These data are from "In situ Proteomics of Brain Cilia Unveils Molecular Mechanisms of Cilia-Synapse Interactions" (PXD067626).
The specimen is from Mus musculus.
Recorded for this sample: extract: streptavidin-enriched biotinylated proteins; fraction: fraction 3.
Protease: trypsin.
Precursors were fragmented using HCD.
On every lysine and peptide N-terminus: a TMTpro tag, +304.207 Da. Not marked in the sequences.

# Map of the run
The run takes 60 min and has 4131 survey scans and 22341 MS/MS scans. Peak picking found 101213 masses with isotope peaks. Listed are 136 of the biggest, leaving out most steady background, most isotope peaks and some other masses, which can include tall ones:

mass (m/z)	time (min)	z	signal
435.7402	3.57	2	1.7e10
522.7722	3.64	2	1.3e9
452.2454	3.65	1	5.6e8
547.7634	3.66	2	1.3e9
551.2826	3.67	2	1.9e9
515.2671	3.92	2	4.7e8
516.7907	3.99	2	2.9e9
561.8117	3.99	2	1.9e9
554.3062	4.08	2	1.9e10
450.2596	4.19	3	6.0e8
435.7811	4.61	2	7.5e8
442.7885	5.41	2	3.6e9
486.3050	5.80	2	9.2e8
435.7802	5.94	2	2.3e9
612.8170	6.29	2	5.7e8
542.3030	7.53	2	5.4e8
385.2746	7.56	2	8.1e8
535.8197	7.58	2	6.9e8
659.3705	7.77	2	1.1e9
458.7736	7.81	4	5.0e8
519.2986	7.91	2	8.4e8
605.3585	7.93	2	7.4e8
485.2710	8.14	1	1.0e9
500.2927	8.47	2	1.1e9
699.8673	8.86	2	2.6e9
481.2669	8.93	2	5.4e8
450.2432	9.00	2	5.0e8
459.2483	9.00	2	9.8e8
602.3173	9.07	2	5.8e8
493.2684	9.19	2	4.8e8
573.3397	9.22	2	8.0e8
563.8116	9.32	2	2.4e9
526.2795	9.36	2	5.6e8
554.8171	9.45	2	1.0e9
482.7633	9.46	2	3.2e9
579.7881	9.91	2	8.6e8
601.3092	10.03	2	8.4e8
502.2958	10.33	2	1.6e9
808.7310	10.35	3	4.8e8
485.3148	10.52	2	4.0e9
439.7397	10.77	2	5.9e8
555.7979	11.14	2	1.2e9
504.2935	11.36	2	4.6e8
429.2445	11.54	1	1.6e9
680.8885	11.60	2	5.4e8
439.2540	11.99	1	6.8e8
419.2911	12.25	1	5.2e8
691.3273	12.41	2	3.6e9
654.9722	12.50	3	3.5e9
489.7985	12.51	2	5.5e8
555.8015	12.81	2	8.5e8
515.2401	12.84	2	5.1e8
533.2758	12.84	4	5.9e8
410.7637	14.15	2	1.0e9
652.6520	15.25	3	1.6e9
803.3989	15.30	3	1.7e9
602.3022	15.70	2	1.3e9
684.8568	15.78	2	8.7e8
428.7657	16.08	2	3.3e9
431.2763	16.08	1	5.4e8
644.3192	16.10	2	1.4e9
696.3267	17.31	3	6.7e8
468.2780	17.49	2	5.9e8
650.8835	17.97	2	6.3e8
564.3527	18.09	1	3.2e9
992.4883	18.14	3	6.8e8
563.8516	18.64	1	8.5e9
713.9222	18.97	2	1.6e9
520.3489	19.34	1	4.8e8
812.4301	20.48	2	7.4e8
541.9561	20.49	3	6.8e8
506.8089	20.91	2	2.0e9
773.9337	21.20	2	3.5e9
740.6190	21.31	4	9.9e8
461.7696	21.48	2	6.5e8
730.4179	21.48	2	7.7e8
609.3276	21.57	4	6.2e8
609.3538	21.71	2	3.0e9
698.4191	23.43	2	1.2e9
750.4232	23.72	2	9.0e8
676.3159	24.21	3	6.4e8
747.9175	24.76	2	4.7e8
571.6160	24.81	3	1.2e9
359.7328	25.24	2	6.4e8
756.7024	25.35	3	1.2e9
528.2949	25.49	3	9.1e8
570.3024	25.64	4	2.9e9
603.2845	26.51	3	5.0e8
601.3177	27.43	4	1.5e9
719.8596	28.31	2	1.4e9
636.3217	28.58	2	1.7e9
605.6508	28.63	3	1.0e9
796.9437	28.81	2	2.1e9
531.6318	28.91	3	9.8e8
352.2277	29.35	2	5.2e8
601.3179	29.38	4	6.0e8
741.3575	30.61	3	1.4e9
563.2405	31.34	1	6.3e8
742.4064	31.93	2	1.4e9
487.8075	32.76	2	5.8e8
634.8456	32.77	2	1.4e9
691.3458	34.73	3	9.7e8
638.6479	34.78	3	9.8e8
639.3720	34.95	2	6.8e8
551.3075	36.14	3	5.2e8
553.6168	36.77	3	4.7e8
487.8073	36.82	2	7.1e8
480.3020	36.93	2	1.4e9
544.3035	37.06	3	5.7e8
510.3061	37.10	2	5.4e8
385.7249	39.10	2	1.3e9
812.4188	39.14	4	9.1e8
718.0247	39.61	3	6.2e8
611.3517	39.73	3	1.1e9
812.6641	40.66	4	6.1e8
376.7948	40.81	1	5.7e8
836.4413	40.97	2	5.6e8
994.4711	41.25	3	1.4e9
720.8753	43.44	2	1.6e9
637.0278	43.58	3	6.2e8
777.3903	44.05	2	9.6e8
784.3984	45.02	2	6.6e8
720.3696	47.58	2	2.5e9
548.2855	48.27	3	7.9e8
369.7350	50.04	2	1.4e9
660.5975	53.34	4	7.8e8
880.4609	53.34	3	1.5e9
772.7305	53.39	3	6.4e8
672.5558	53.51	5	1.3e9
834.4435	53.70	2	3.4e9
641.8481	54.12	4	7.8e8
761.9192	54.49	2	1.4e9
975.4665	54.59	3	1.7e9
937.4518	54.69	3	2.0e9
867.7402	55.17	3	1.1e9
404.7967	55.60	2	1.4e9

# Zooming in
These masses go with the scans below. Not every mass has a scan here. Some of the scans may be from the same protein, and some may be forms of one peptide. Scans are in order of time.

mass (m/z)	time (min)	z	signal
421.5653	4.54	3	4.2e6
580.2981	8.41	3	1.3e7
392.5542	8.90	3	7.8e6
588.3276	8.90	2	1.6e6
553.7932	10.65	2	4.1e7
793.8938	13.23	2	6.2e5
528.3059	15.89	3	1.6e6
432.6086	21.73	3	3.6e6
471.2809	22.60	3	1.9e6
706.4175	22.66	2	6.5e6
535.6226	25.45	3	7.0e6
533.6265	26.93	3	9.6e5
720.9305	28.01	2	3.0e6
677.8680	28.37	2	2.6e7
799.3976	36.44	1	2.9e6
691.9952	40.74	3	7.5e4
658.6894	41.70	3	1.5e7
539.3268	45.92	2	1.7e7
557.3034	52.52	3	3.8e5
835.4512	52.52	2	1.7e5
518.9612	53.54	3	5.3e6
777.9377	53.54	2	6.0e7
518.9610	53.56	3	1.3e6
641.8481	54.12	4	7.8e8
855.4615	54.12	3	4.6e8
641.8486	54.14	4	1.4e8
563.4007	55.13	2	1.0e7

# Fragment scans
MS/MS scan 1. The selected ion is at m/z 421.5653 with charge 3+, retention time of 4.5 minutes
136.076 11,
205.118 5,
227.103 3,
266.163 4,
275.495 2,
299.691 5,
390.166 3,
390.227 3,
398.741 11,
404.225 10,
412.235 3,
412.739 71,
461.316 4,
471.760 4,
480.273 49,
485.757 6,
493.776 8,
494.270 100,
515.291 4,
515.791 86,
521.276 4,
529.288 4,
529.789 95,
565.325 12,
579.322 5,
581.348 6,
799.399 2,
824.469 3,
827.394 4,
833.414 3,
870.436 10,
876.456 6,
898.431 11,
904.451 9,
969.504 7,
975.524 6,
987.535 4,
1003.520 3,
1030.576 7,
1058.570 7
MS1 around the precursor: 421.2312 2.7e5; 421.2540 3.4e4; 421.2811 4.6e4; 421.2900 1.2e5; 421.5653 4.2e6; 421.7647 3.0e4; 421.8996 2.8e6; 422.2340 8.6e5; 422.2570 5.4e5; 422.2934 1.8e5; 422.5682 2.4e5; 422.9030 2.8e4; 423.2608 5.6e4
First choice: RHPEYAVS 0.99
Matched peaks:
b5^2+ 494.270
b6^2+ 529.789
b4^2+ 412.739
imm(Y) 136.076
b4-NH3^2+ 404.225
a6 1030.576
b6 1058.570
b5-NH3^2+ 485.757
b2-NH3 581.348
b7^2+ 579.322
b2^2+ 299.691
y2 205.118
b5 987.535
b6-NH3^2+ 521.276
b1 461.316
b4 824.469
PEY internal 390.166
PE internal 227.103

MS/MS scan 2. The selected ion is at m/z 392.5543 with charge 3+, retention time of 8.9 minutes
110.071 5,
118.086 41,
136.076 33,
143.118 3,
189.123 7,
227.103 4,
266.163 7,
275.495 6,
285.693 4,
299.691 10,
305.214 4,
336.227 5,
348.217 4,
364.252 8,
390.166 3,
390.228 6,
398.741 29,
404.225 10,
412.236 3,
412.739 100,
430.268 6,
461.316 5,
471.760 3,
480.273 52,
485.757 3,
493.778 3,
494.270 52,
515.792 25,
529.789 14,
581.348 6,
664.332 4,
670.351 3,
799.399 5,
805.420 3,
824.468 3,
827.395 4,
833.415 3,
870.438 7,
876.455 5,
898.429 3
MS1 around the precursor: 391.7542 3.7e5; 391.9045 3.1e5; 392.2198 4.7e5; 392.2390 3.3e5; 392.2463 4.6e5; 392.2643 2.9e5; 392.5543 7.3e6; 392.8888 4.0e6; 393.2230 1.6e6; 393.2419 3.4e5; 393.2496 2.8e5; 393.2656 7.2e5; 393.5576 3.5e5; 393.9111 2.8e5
Against scan 1, this peptide measures about 87.03 Da lighter. Recurring here: that scan's b1, b2^2+, b4, b4^2+, b5^2+ and b6^2+. Moved by the same mass: that scan's y2 to 118.086 (y1 here).
First choice: RHPEYAV 0.99
Matched peaks:
b4^2+ 412.739
b5^2+ 494.270
y1 118.086
imm(Y) 136.076
b6^2+ 529.789
b2^2+ 299.691
b4-NH3^2+ 404.225
y2 189.123
b2-NH3 581.348
b1 461.316
imm(H) 110.071
PE internal 227.103
whole tag 305.214
b3^2+ 348.217
PEY internal 390.166
b4 824.468
b5-NH3^2+ 485.757

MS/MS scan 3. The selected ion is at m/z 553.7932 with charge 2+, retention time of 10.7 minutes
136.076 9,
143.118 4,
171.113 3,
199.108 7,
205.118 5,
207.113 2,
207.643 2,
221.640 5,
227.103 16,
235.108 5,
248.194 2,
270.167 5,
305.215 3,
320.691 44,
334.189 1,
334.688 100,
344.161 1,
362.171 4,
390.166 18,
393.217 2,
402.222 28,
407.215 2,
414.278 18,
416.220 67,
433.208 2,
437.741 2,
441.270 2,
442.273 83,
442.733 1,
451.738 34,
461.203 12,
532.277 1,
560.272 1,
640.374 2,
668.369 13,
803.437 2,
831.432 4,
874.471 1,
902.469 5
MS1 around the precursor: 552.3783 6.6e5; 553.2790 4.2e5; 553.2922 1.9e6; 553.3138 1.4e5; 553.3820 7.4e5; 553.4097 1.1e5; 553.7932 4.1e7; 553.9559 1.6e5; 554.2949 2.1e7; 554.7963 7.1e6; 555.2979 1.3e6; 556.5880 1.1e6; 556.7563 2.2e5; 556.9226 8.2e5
Against scan 1, this peptide measures about 156.10 Da lighter. Shared peaks include scan 1's y2. Shifted by that mass, divided by the ion's charge: scan 1's b4 to 668.369 (b3 here), b5 to 831.432 (b4 here), b5^2+ to 416.220 (b4^2+ here), b6 to 902.469 (b5 here), b6^2+ to 451.738 (b5^2+ here).
First choice: HPEYAVS 0.85; or something else 0.15
Matched peaks:
b1 442.273
b4^2+ 416.220
b5^2+ 451.738
a1 414.278
PEY internal 390.166
PE internal 227.103
b3 668.369
PEYA internal 461.203
imm(Y) 136.076
PE-CO internal 199.108
y2 205.118
YA internal 235.108
b5 902.469
b4 831.432
AV-CO internal 143.118
whole tag 305.215
AV internal 171.113
a4 803.437
a3 640.374
b4-H2O^2+ 407.215
YA-CO internal 207.113
PEYAV internal 560.272
b5-H2O^2+ 442.733
a5 874.471

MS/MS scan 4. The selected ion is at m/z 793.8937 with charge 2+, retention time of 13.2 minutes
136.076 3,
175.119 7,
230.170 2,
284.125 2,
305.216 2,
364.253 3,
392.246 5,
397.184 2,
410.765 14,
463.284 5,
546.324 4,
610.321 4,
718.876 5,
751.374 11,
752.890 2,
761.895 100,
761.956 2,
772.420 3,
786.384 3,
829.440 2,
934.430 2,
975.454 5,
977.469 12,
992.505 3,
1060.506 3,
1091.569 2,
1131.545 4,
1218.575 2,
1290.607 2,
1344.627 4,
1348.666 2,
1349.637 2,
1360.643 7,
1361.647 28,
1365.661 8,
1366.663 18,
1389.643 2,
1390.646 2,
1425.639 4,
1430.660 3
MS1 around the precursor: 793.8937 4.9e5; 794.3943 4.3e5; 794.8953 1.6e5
First choice: SAM(ox)PEGYVQER 0.98
Matched peaks:
precursor-CH4SO^2+ 761.895
y8 977.469
y6 751.374
y1 175.119
b2 463.284
b1 392.246
b3 610.321
y10-CH4SO 1131.545
b3-CH4SO 546.324
imm(Y) 136.076
y9-CH4SO 1060.506
b7-CH4SO 992.505
a1 364.253
b5-CH4SO 772.420
b8-CH4SO 1091.569
whole tag 305.216
b6-CH4SO 829.440
b10-CH4SO 1348.666

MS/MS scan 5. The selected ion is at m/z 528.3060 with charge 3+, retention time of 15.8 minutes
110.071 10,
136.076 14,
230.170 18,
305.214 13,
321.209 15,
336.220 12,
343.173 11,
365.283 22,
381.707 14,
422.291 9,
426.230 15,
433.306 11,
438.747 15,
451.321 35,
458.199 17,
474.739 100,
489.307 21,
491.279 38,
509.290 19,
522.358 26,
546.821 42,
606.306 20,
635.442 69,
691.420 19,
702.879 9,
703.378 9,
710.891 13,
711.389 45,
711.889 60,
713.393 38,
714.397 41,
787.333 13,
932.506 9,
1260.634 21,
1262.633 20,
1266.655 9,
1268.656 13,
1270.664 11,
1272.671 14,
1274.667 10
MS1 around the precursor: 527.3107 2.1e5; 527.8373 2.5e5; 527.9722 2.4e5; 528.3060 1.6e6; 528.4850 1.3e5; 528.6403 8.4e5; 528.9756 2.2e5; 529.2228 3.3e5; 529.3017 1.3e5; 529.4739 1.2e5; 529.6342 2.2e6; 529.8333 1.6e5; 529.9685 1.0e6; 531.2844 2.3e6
First choice: ADDRADLAK 0.99
Matched peaks:
b6^2+ 474.739
y3 635.442
y7^2+ 546.821
b2 491.279
y1 451.321
y2 522.358
y6^2+ 489.307
b3 606.306
DDRA internal 458.199
b4^2+ 381.707
whole tag 305.214
DRA internal 343.173

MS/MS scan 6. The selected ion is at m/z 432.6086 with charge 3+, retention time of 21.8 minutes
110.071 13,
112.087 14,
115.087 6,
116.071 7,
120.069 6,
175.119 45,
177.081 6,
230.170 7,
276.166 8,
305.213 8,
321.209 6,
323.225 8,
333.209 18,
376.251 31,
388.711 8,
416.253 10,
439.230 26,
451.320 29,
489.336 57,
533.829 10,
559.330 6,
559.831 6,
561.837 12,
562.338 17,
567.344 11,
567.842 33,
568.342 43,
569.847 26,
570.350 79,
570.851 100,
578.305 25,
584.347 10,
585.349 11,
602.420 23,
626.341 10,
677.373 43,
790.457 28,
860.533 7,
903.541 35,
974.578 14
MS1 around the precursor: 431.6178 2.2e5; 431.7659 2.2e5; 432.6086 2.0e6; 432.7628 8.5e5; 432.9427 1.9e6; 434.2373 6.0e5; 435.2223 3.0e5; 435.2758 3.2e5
First choice: ALIVRYTR 0.99
Matched peaks:
b2 489.336
y1 175.119
y5-NH3 677.373
y7-NH3 903.541
b1 376.251
y6-NH3 790.457
y3 439.230
y4-NH3 578.305
b3 602.420
imm(R-NH3) 112.087
whole tag 305.213
y2 276.166

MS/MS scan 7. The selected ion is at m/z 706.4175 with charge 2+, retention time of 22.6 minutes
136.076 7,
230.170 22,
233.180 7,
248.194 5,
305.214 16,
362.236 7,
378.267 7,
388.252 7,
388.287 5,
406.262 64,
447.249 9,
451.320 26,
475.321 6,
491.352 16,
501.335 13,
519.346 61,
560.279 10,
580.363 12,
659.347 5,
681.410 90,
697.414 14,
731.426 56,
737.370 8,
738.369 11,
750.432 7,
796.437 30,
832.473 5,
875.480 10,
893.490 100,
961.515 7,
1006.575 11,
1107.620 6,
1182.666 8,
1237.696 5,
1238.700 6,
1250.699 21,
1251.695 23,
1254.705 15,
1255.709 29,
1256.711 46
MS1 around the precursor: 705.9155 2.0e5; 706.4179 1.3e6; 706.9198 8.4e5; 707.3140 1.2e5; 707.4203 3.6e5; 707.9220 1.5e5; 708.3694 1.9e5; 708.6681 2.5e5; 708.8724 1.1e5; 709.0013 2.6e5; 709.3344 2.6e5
First choice: TLPDTEK 0.99
Matched peaks:
y5 893.490
y3 681.410
b1 406.262
b2 519.346
b4 731.426
y4 796.437
y1 451.320
whole tag 305.214
a2 491.352
precursor-H2O^2+ 697.414
b2-H2O 501.335
y2 580.363
y6 1006.575
y5-H2O 875.480
y5^2+ 447.249
b6 961.515
a1 378.267
b5 832.473

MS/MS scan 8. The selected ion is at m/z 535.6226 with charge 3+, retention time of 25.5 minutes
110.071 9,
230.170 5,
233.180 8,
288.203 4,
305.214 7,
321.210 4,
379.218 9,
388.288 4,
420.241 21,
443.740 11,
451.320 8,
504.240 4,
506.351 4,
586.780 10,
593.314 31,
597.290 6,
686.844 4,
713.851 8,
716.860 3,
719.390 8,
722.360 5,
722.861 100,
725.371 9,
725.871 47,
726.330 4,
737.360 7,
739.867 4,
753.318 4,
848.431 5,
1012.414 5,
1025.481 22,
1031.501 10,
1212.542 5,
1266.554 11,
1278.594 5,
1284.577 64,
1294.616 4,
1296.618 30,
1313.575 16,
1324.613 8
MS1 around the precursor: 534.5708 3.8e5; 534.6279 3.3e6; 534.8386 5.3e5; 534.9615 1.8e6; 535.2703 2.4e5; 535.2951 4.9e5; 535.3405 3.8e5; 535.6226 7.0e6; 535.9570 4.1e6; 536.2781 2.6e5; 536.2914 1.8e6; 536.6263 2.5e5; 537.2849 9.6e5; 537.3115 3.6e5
First choice: unassigned

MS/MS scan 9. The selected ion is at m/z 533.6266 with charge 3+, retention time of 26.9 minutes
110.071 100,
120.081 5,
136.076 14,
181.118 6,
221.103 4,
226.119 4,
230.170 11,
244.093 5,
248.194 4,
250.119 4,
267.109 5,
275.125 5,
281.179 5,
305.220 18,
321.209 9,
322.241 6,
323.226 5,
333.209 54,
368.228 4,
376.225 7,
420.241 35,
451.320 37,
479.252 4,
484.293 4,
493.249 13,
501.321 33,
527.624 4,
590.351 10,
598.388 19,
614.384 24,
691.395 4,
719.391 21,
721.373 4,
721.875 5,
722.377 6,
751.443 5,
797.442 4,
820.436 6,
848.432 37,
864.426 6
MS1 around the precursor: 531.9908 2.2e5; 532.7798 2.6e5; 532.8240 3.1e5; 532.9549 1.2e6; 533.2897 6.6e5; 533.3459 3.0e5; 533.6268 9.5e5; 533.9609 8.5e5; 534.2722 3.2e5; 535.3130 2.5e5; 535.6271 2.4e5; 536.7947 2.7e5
First choice: DLGEEH(ox)FK 0.65; or something else 0.35
Matched peaks:
imm(H) 110.071
b5 848.432
y1 451.320
b1 420.241
b4 719.391
y2 598.388
b3 590.351
y3^2+ 376.225
a5 820.436
imm(F) 120.081
y3 751.443
a4 691.395
precursor-H2O^3+ 527.624

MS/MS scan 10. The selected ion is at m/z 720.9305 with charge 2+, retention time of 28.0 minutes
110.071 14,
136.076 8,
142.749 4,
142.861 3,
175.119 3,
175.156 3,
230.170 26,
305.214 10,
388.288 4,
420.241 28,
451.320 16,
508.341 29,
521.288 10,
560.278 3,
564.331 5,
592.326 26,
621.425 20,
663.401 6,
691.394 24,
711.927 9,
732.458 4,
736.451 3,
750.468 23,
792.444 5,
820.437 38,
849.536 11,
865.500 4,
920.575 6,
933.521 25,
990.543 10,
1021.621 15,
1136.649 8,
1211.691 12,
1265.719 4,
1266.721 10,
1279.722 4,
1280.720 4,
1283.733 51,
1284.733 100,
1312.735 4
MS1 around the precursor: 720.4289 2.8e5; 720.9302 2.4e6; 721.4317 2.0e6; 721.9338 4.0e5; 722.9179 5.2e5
First choice: DTAVELGK 0.99
Matched peaks:
b5 820.437
y2 508.341
b1 420.241
b3 592.326
b6 933.521
b4 691.394
y4 750.468
y3 621.425
y1 451.320
y7 1021.621
y5 849.536
b7 990.543
whole tag 305.214
b2 521.288
precursor-H2O^2+ 711.927
y6 920.575
a4 663.401
a3 564.331
a5 792.444
y4-H2O 732.458

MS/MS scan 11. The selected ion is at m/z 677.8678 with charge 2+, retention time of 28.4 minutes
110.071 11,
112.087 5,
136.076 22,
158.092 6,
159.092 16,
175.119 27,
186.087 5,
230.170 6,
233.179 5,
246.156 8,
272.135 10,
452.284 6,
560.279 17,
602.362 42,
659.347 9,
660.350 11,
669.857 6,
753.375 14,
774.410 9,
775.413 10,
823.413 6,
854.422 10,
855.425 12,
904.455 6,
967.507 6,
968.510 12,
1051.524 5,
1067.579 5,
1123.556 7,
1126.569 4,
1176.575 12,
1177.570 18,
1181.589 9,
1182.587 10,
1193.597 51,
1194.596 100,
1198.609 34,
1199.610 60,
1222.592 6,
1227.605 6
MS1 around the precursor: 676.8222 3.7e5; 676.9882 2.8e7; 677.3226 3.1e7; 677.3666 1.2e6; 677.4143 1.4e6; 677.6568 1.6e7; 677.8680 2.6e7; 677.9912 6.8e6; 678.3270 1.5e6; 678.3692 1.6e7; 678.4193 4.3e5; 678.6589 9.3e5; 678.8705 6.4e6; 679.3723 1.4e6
First choice: FEGDTLVNR 0.99
Matched peaks:
y5 602.362
y1 175.119
b4 753.375
y2-NH3 272.135
b5 854.422
y7 774.410
b6 967.507
b1 452.284
y1-NH3 158.092
imm(R-NH3) 112.087

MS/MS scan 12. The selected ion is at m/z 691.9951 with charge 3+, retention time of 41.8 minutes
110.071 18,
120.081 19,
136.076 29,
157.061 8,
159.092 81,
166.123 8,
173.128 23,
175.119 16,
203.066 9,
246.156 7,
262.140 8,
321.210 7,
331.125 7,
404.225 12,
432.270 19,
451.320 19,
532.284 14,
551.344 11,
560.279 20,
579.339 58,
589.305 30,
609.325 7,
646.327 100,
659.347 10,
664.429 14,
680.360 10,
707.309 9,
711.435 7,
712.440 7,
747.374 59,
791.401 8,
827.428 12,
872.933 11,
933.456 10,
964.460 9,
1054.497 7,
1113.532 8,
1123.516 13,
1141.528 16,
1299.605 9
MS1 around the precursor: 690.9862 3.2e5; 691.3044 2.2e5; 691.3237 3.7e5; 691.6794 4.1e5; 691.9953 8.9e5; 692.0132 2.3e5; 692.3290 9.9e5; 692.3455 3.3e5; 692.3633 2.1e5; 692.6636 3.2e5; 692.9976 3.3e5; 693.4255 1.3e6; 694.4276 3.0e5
First choice: not identified

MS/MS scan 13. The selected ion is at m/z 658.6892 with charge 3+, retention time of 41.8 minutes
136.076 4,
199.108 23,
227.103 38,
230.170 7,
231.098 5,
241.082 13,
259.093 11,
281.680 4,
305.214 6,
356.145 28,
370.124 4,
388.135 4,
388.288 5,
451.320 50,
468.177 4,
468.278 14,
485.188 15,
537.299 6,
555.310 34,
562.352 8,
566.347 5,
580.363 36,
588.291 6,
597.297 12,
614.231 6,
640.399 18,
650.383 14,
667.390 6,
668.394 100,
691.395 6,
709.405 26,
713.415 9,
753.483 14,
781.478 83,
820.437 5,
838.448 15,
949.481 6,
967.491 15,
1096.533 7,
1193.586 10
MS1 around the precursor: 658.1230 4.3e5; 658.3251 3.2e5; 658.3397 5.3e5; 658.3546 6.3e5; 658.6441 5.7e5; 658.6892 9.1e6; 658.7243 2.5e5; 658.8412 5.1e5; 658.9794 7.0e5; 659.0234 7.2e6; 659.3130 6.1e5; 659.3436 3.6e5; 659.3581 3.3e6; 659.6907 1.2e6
First choice: YSLIPEEEEEK 0.99
Matched peaks:
b3 668.394
b4 781.478
y1 451.320
PE internal 227.103
y2 580.363
b2 555.310
PEE internal 356.145
y3 709.405
PE-CO internal 199.108
a3 640.399
y5 967.491
y4 838.448
PEEE internal 485.188
a4 753.483
b3-H2O 650.383
b1 468.278
EE-H2O internal 241.082
y7^2+ 597.297
EE internal 259.093
y7 1193.586
y2-H2O 562.352
y6 1096.533
whole tag 305.214
b2-H2O 537.299
PEEEE internal 614.231
y3-H2O 691.395
y7-H2O^2+ 588.291
y5-H2O 949.481
y4-H2O 820.437
EE-CO internal 231.098
y2-H2O^2+ 281.680
EEE-H2O internal 370.124
EEE internal 388.135
imm(Y) 136.076

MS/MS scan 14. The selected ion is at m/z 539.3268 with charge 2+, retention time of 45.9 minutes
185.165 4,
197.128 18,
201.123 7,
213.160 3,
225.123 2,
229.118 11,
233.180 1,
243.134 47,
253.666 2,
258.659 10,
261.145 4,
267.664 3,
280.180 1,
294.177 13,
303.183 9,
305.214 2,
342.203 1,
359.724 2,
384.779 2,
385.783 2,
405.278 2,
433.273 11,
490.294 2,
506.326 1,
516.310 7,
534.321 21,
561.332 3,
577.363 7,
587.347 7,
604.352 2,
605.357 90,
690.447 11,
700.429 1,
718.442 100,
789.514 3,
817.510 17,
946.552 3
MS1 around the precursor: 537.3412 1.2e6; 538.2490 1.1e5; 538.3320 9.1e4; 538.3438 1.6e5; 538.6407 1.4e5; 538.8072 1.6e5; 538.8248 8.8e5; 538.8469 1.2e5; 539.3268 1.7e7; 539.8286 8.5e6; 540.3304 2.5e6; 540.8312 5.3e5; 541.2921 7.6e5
First choice: QTALVEL 0.99
Matched peaks:
b4 718.442
b3 605.357
y2-H2O 243.134
b2 534.321
b5 817.510
VE internal 229.118
a4 690.447
b1 433.273
b2-H2O 516.310
VE-CO internal 201.123
b3-H2O 587.347
a3 577.363
LV-CO internal 185.165
y2 261.145
b6 946.552
a5 789.514
LV internal 213.160
a1 405.278
whole tag 305.214
b4-H2O 700.429
y3-H2O 342.203
a2 506.326

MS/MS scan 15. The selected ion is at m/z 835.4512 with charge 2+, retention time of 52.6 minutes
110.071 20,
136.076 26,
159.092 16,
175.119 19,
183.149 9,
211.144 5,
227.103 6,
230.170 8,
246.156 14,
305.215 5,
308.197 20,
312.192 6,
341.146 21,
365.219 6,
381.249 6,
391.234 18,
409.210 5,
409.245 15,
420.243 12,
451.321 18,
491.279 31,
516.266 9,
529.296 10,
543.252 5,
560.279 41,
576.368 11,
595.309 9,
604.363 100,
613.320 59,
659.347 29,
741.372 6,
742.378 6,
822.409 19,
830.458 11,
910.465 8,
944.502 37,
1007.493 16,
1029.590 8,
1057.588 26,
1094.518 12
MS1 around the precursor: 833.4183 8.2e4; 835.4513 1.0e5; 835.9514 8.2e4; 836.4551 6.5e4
First choice: DAIPENLPPLTAD 0.99
Matched peaks:
b3 604.363
y6 613.320
b6 944.502
b2 491.279
b7 1057.588
PEN internal 341.146
LPP internal 308.197
PPLT internal 409.245
b1 420.243
a3 576.368
b5 830.458
y6-H2O 595.309
IP-CO internal 183.149
y5 516.266
a7 1029.590
PE internal 227.103
PLT internal 312.192
whole tag 305.215
IP internal 211.144

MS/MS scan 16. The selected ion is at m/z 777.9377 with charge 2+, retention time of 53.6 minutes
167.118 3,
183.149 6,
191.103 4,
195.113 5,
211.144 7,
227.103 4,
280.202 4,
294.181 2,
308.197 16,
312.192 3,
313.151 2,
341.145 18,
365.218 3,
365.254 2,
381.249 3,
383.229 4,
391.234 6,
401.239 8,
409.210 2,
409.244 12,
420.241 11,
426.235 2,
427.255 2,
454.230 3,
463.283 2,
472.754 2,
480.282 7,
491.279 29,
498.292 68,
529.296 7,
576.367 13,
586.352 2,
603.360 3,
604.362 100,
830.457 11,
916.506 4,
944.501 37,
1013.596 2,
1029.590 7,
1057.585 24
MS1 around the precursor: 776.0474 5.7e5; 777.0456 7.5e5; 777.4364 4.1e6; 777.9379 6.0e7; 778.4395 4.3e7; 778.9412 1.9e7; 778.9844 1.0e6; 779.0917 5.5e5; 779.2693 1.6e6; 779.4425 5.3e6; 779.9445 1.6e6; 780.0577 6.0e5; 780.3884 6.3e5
Compared with scan 15, the neutral mass is about 115.03 Da lighter. Shared peaks include that scan's b1, b2, b3, b5, b6 and b7. Moved by the same mass: scan 15's y5 to 401.239 (y4 here), y6 to 498.292 (y5 here).
First choice: DAIPENLPPLTA 0.99
Matched peaks:
b3 604.362
y5 498.292
b6 944.501
b2 491.279
b7 1057.585
PEN internal 341.145
LPP internal 308.197
a3 576.367
PPLT internal 409.244
b1 420.241
b5 830.457
y4 401.239
IP internal 211.144
y5-H2O 480.282
a7 1029.590
IP-CO internal 183.149
PP internal 195.113
a6 916.506
y4-H2O 383.229
PE internal 227.103
y2 191.103
PLT internal 312.192
IPEN internal 454.230
PP-CO internal 167.118
a2 463.283
PLT-H2O internal 294.181
b3-H2O 586.352

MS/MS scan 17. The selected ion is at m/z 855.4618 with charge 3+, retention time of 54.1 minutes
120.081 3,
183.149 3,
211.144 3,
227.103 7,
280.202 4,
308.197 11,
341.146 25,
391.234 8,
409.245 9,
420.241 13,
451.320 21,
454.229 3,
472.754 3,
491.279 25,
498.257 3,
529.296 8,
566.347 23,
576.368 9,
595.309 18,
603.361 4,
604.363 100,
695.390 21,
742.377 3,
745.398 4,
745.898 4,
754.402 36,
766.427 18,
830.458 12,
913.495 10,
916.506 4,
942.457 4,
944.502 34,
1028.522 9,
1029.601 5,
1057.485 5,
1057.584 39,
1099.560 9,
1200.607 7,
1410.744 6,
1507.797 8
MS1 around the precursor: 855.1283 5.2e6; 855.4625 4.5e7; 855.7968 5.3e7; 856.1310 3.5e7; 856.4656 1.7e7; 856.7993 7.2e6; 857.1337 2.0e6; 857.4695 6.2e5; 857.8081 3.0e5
Relative to scan 15, this peptide measures about 894.48 Da heavier. The peaks in common include scan 15's b1, b2, b3, b5, b6 and b7. Moved by the same mass: that scan's y5 to 1410.744 (y10 here), y6 to 1507.797 (y11 here).
First choice: DAIPENLPPLTADFAEDK 0.99
Matched peaks:
b3 604.363
b7 1057.584
y11^2+ 754.402
b6 944.502
b2 491.279
PEN internal 341.146
y2 566.347
y3 695.390
y1 451.320
PPLTAD internal 595.309
y4 766.427
b1 420.241
b5 830.458
LPP internal 308.197
y5 913.495
a3 576.368
y6 1028.522
PPLT internal 409.245
y7 1099.560
y11 1507.797
PE internal 227.103
y8 1200.607
y10 1410.744
a6 916.506
y11-H2O^2+ 13C 745.898
y11-H2O^2+ 745.398
IP internal 211.144
IPEN internal 454.229
imm(F) 120.081
PLTAD internal 498.257
IP-CO internal 183.149

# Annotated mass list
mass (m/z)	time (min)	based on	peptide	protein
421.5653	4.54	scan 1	RHPEYAVS	ALB of Bos taurus, a contaminant
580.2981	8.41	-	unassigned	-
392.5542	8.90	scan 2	RHPEYAV	ALB of Bos taurus, a contaminant
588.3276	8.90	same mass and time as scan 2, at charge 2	RHPEYAV	ALB of Bos taurus, a contaminant
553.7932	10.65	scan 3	HPEYAVS	ALB of Bos taurus, a contaminant
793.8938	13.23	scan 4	SAM(ox)PEGYVQER	GFP
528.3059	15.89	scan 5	ADDRADLAK	ALB of Bos taurus, a contaminant
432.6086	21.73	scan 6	ALIVRYTR	ALB of Bos taurus, a contaminant
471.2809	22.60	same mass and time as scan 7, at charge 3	TLPDTEK	ALB of Bos taurus, a contaminant
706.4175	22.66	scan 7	TLPDTEK	ALB of Bos taurus, a contaminant
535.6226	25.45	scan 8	unassigned	-
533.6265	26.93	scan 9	DLGEEH(ox)FK (uncertain)	ALB of Bos taurus, a contaminant, if the peptide is right
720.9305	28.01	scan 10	DTAVELGK	Map1a
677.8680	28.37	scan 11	FEGDTLVNR	GFP
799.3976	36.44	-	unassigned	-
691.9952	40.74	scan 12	unassigned	-
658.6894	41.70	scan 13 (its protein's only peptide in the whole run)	YSLIPEEEEEK	Zcchc17 (rests on one peptide)
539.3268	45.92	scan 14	QTALVEL	ALB of Bos taurus, a contaminant
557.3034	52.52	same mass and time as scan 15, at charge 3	DAIPENLPPLTAD	ALB of Bos taurus, a contaminant
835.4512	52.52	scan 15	DAIPENLPPLTAD	ALB of Bos taurus, a contaminant
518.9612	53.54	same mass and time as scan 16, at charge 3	DAIPENLPPLTA	ALB of Bos taurus, a contaminant
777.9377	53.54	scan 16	DAIPENLPPLTA	ALB of Bos taurus, a contaminant
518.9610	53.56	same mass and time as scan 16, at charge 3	DAIPENLPPLTA	ALB of Bos taurus, a contaminant
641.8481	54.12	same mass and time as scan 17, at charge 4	DAIPENLPPLTADFAEDK	ALB of Bos taurus, a contaminant
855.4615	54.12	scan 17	DAIPENLPPLTADFAEDK	ALB of Bos taurus, a contaminant
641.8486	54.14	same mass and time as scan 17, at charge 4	DAIPENLPPLTADFAEDK	ALB of Bos taurus, a contaminant
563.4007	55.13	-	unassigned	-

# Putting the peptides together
- Scans 1, 2, 3, 5, 6, 7, 14, 15, 16 and 17: 10 peptides of Albumin (ALB, P02769, Bos taurus), a common contaminant. These scans cover residues 277-285, 319-336, 360-367, 429-436, 538-544 and 549-555 of its 607 residues. Scan 9 may belong here too.
- Scans 4 and 11: 2 peptides of Green fluorescent protein (GFP, P42212, Aequorea victoria). These scans cover residues 86-96 and 114-122 of its 238 residues.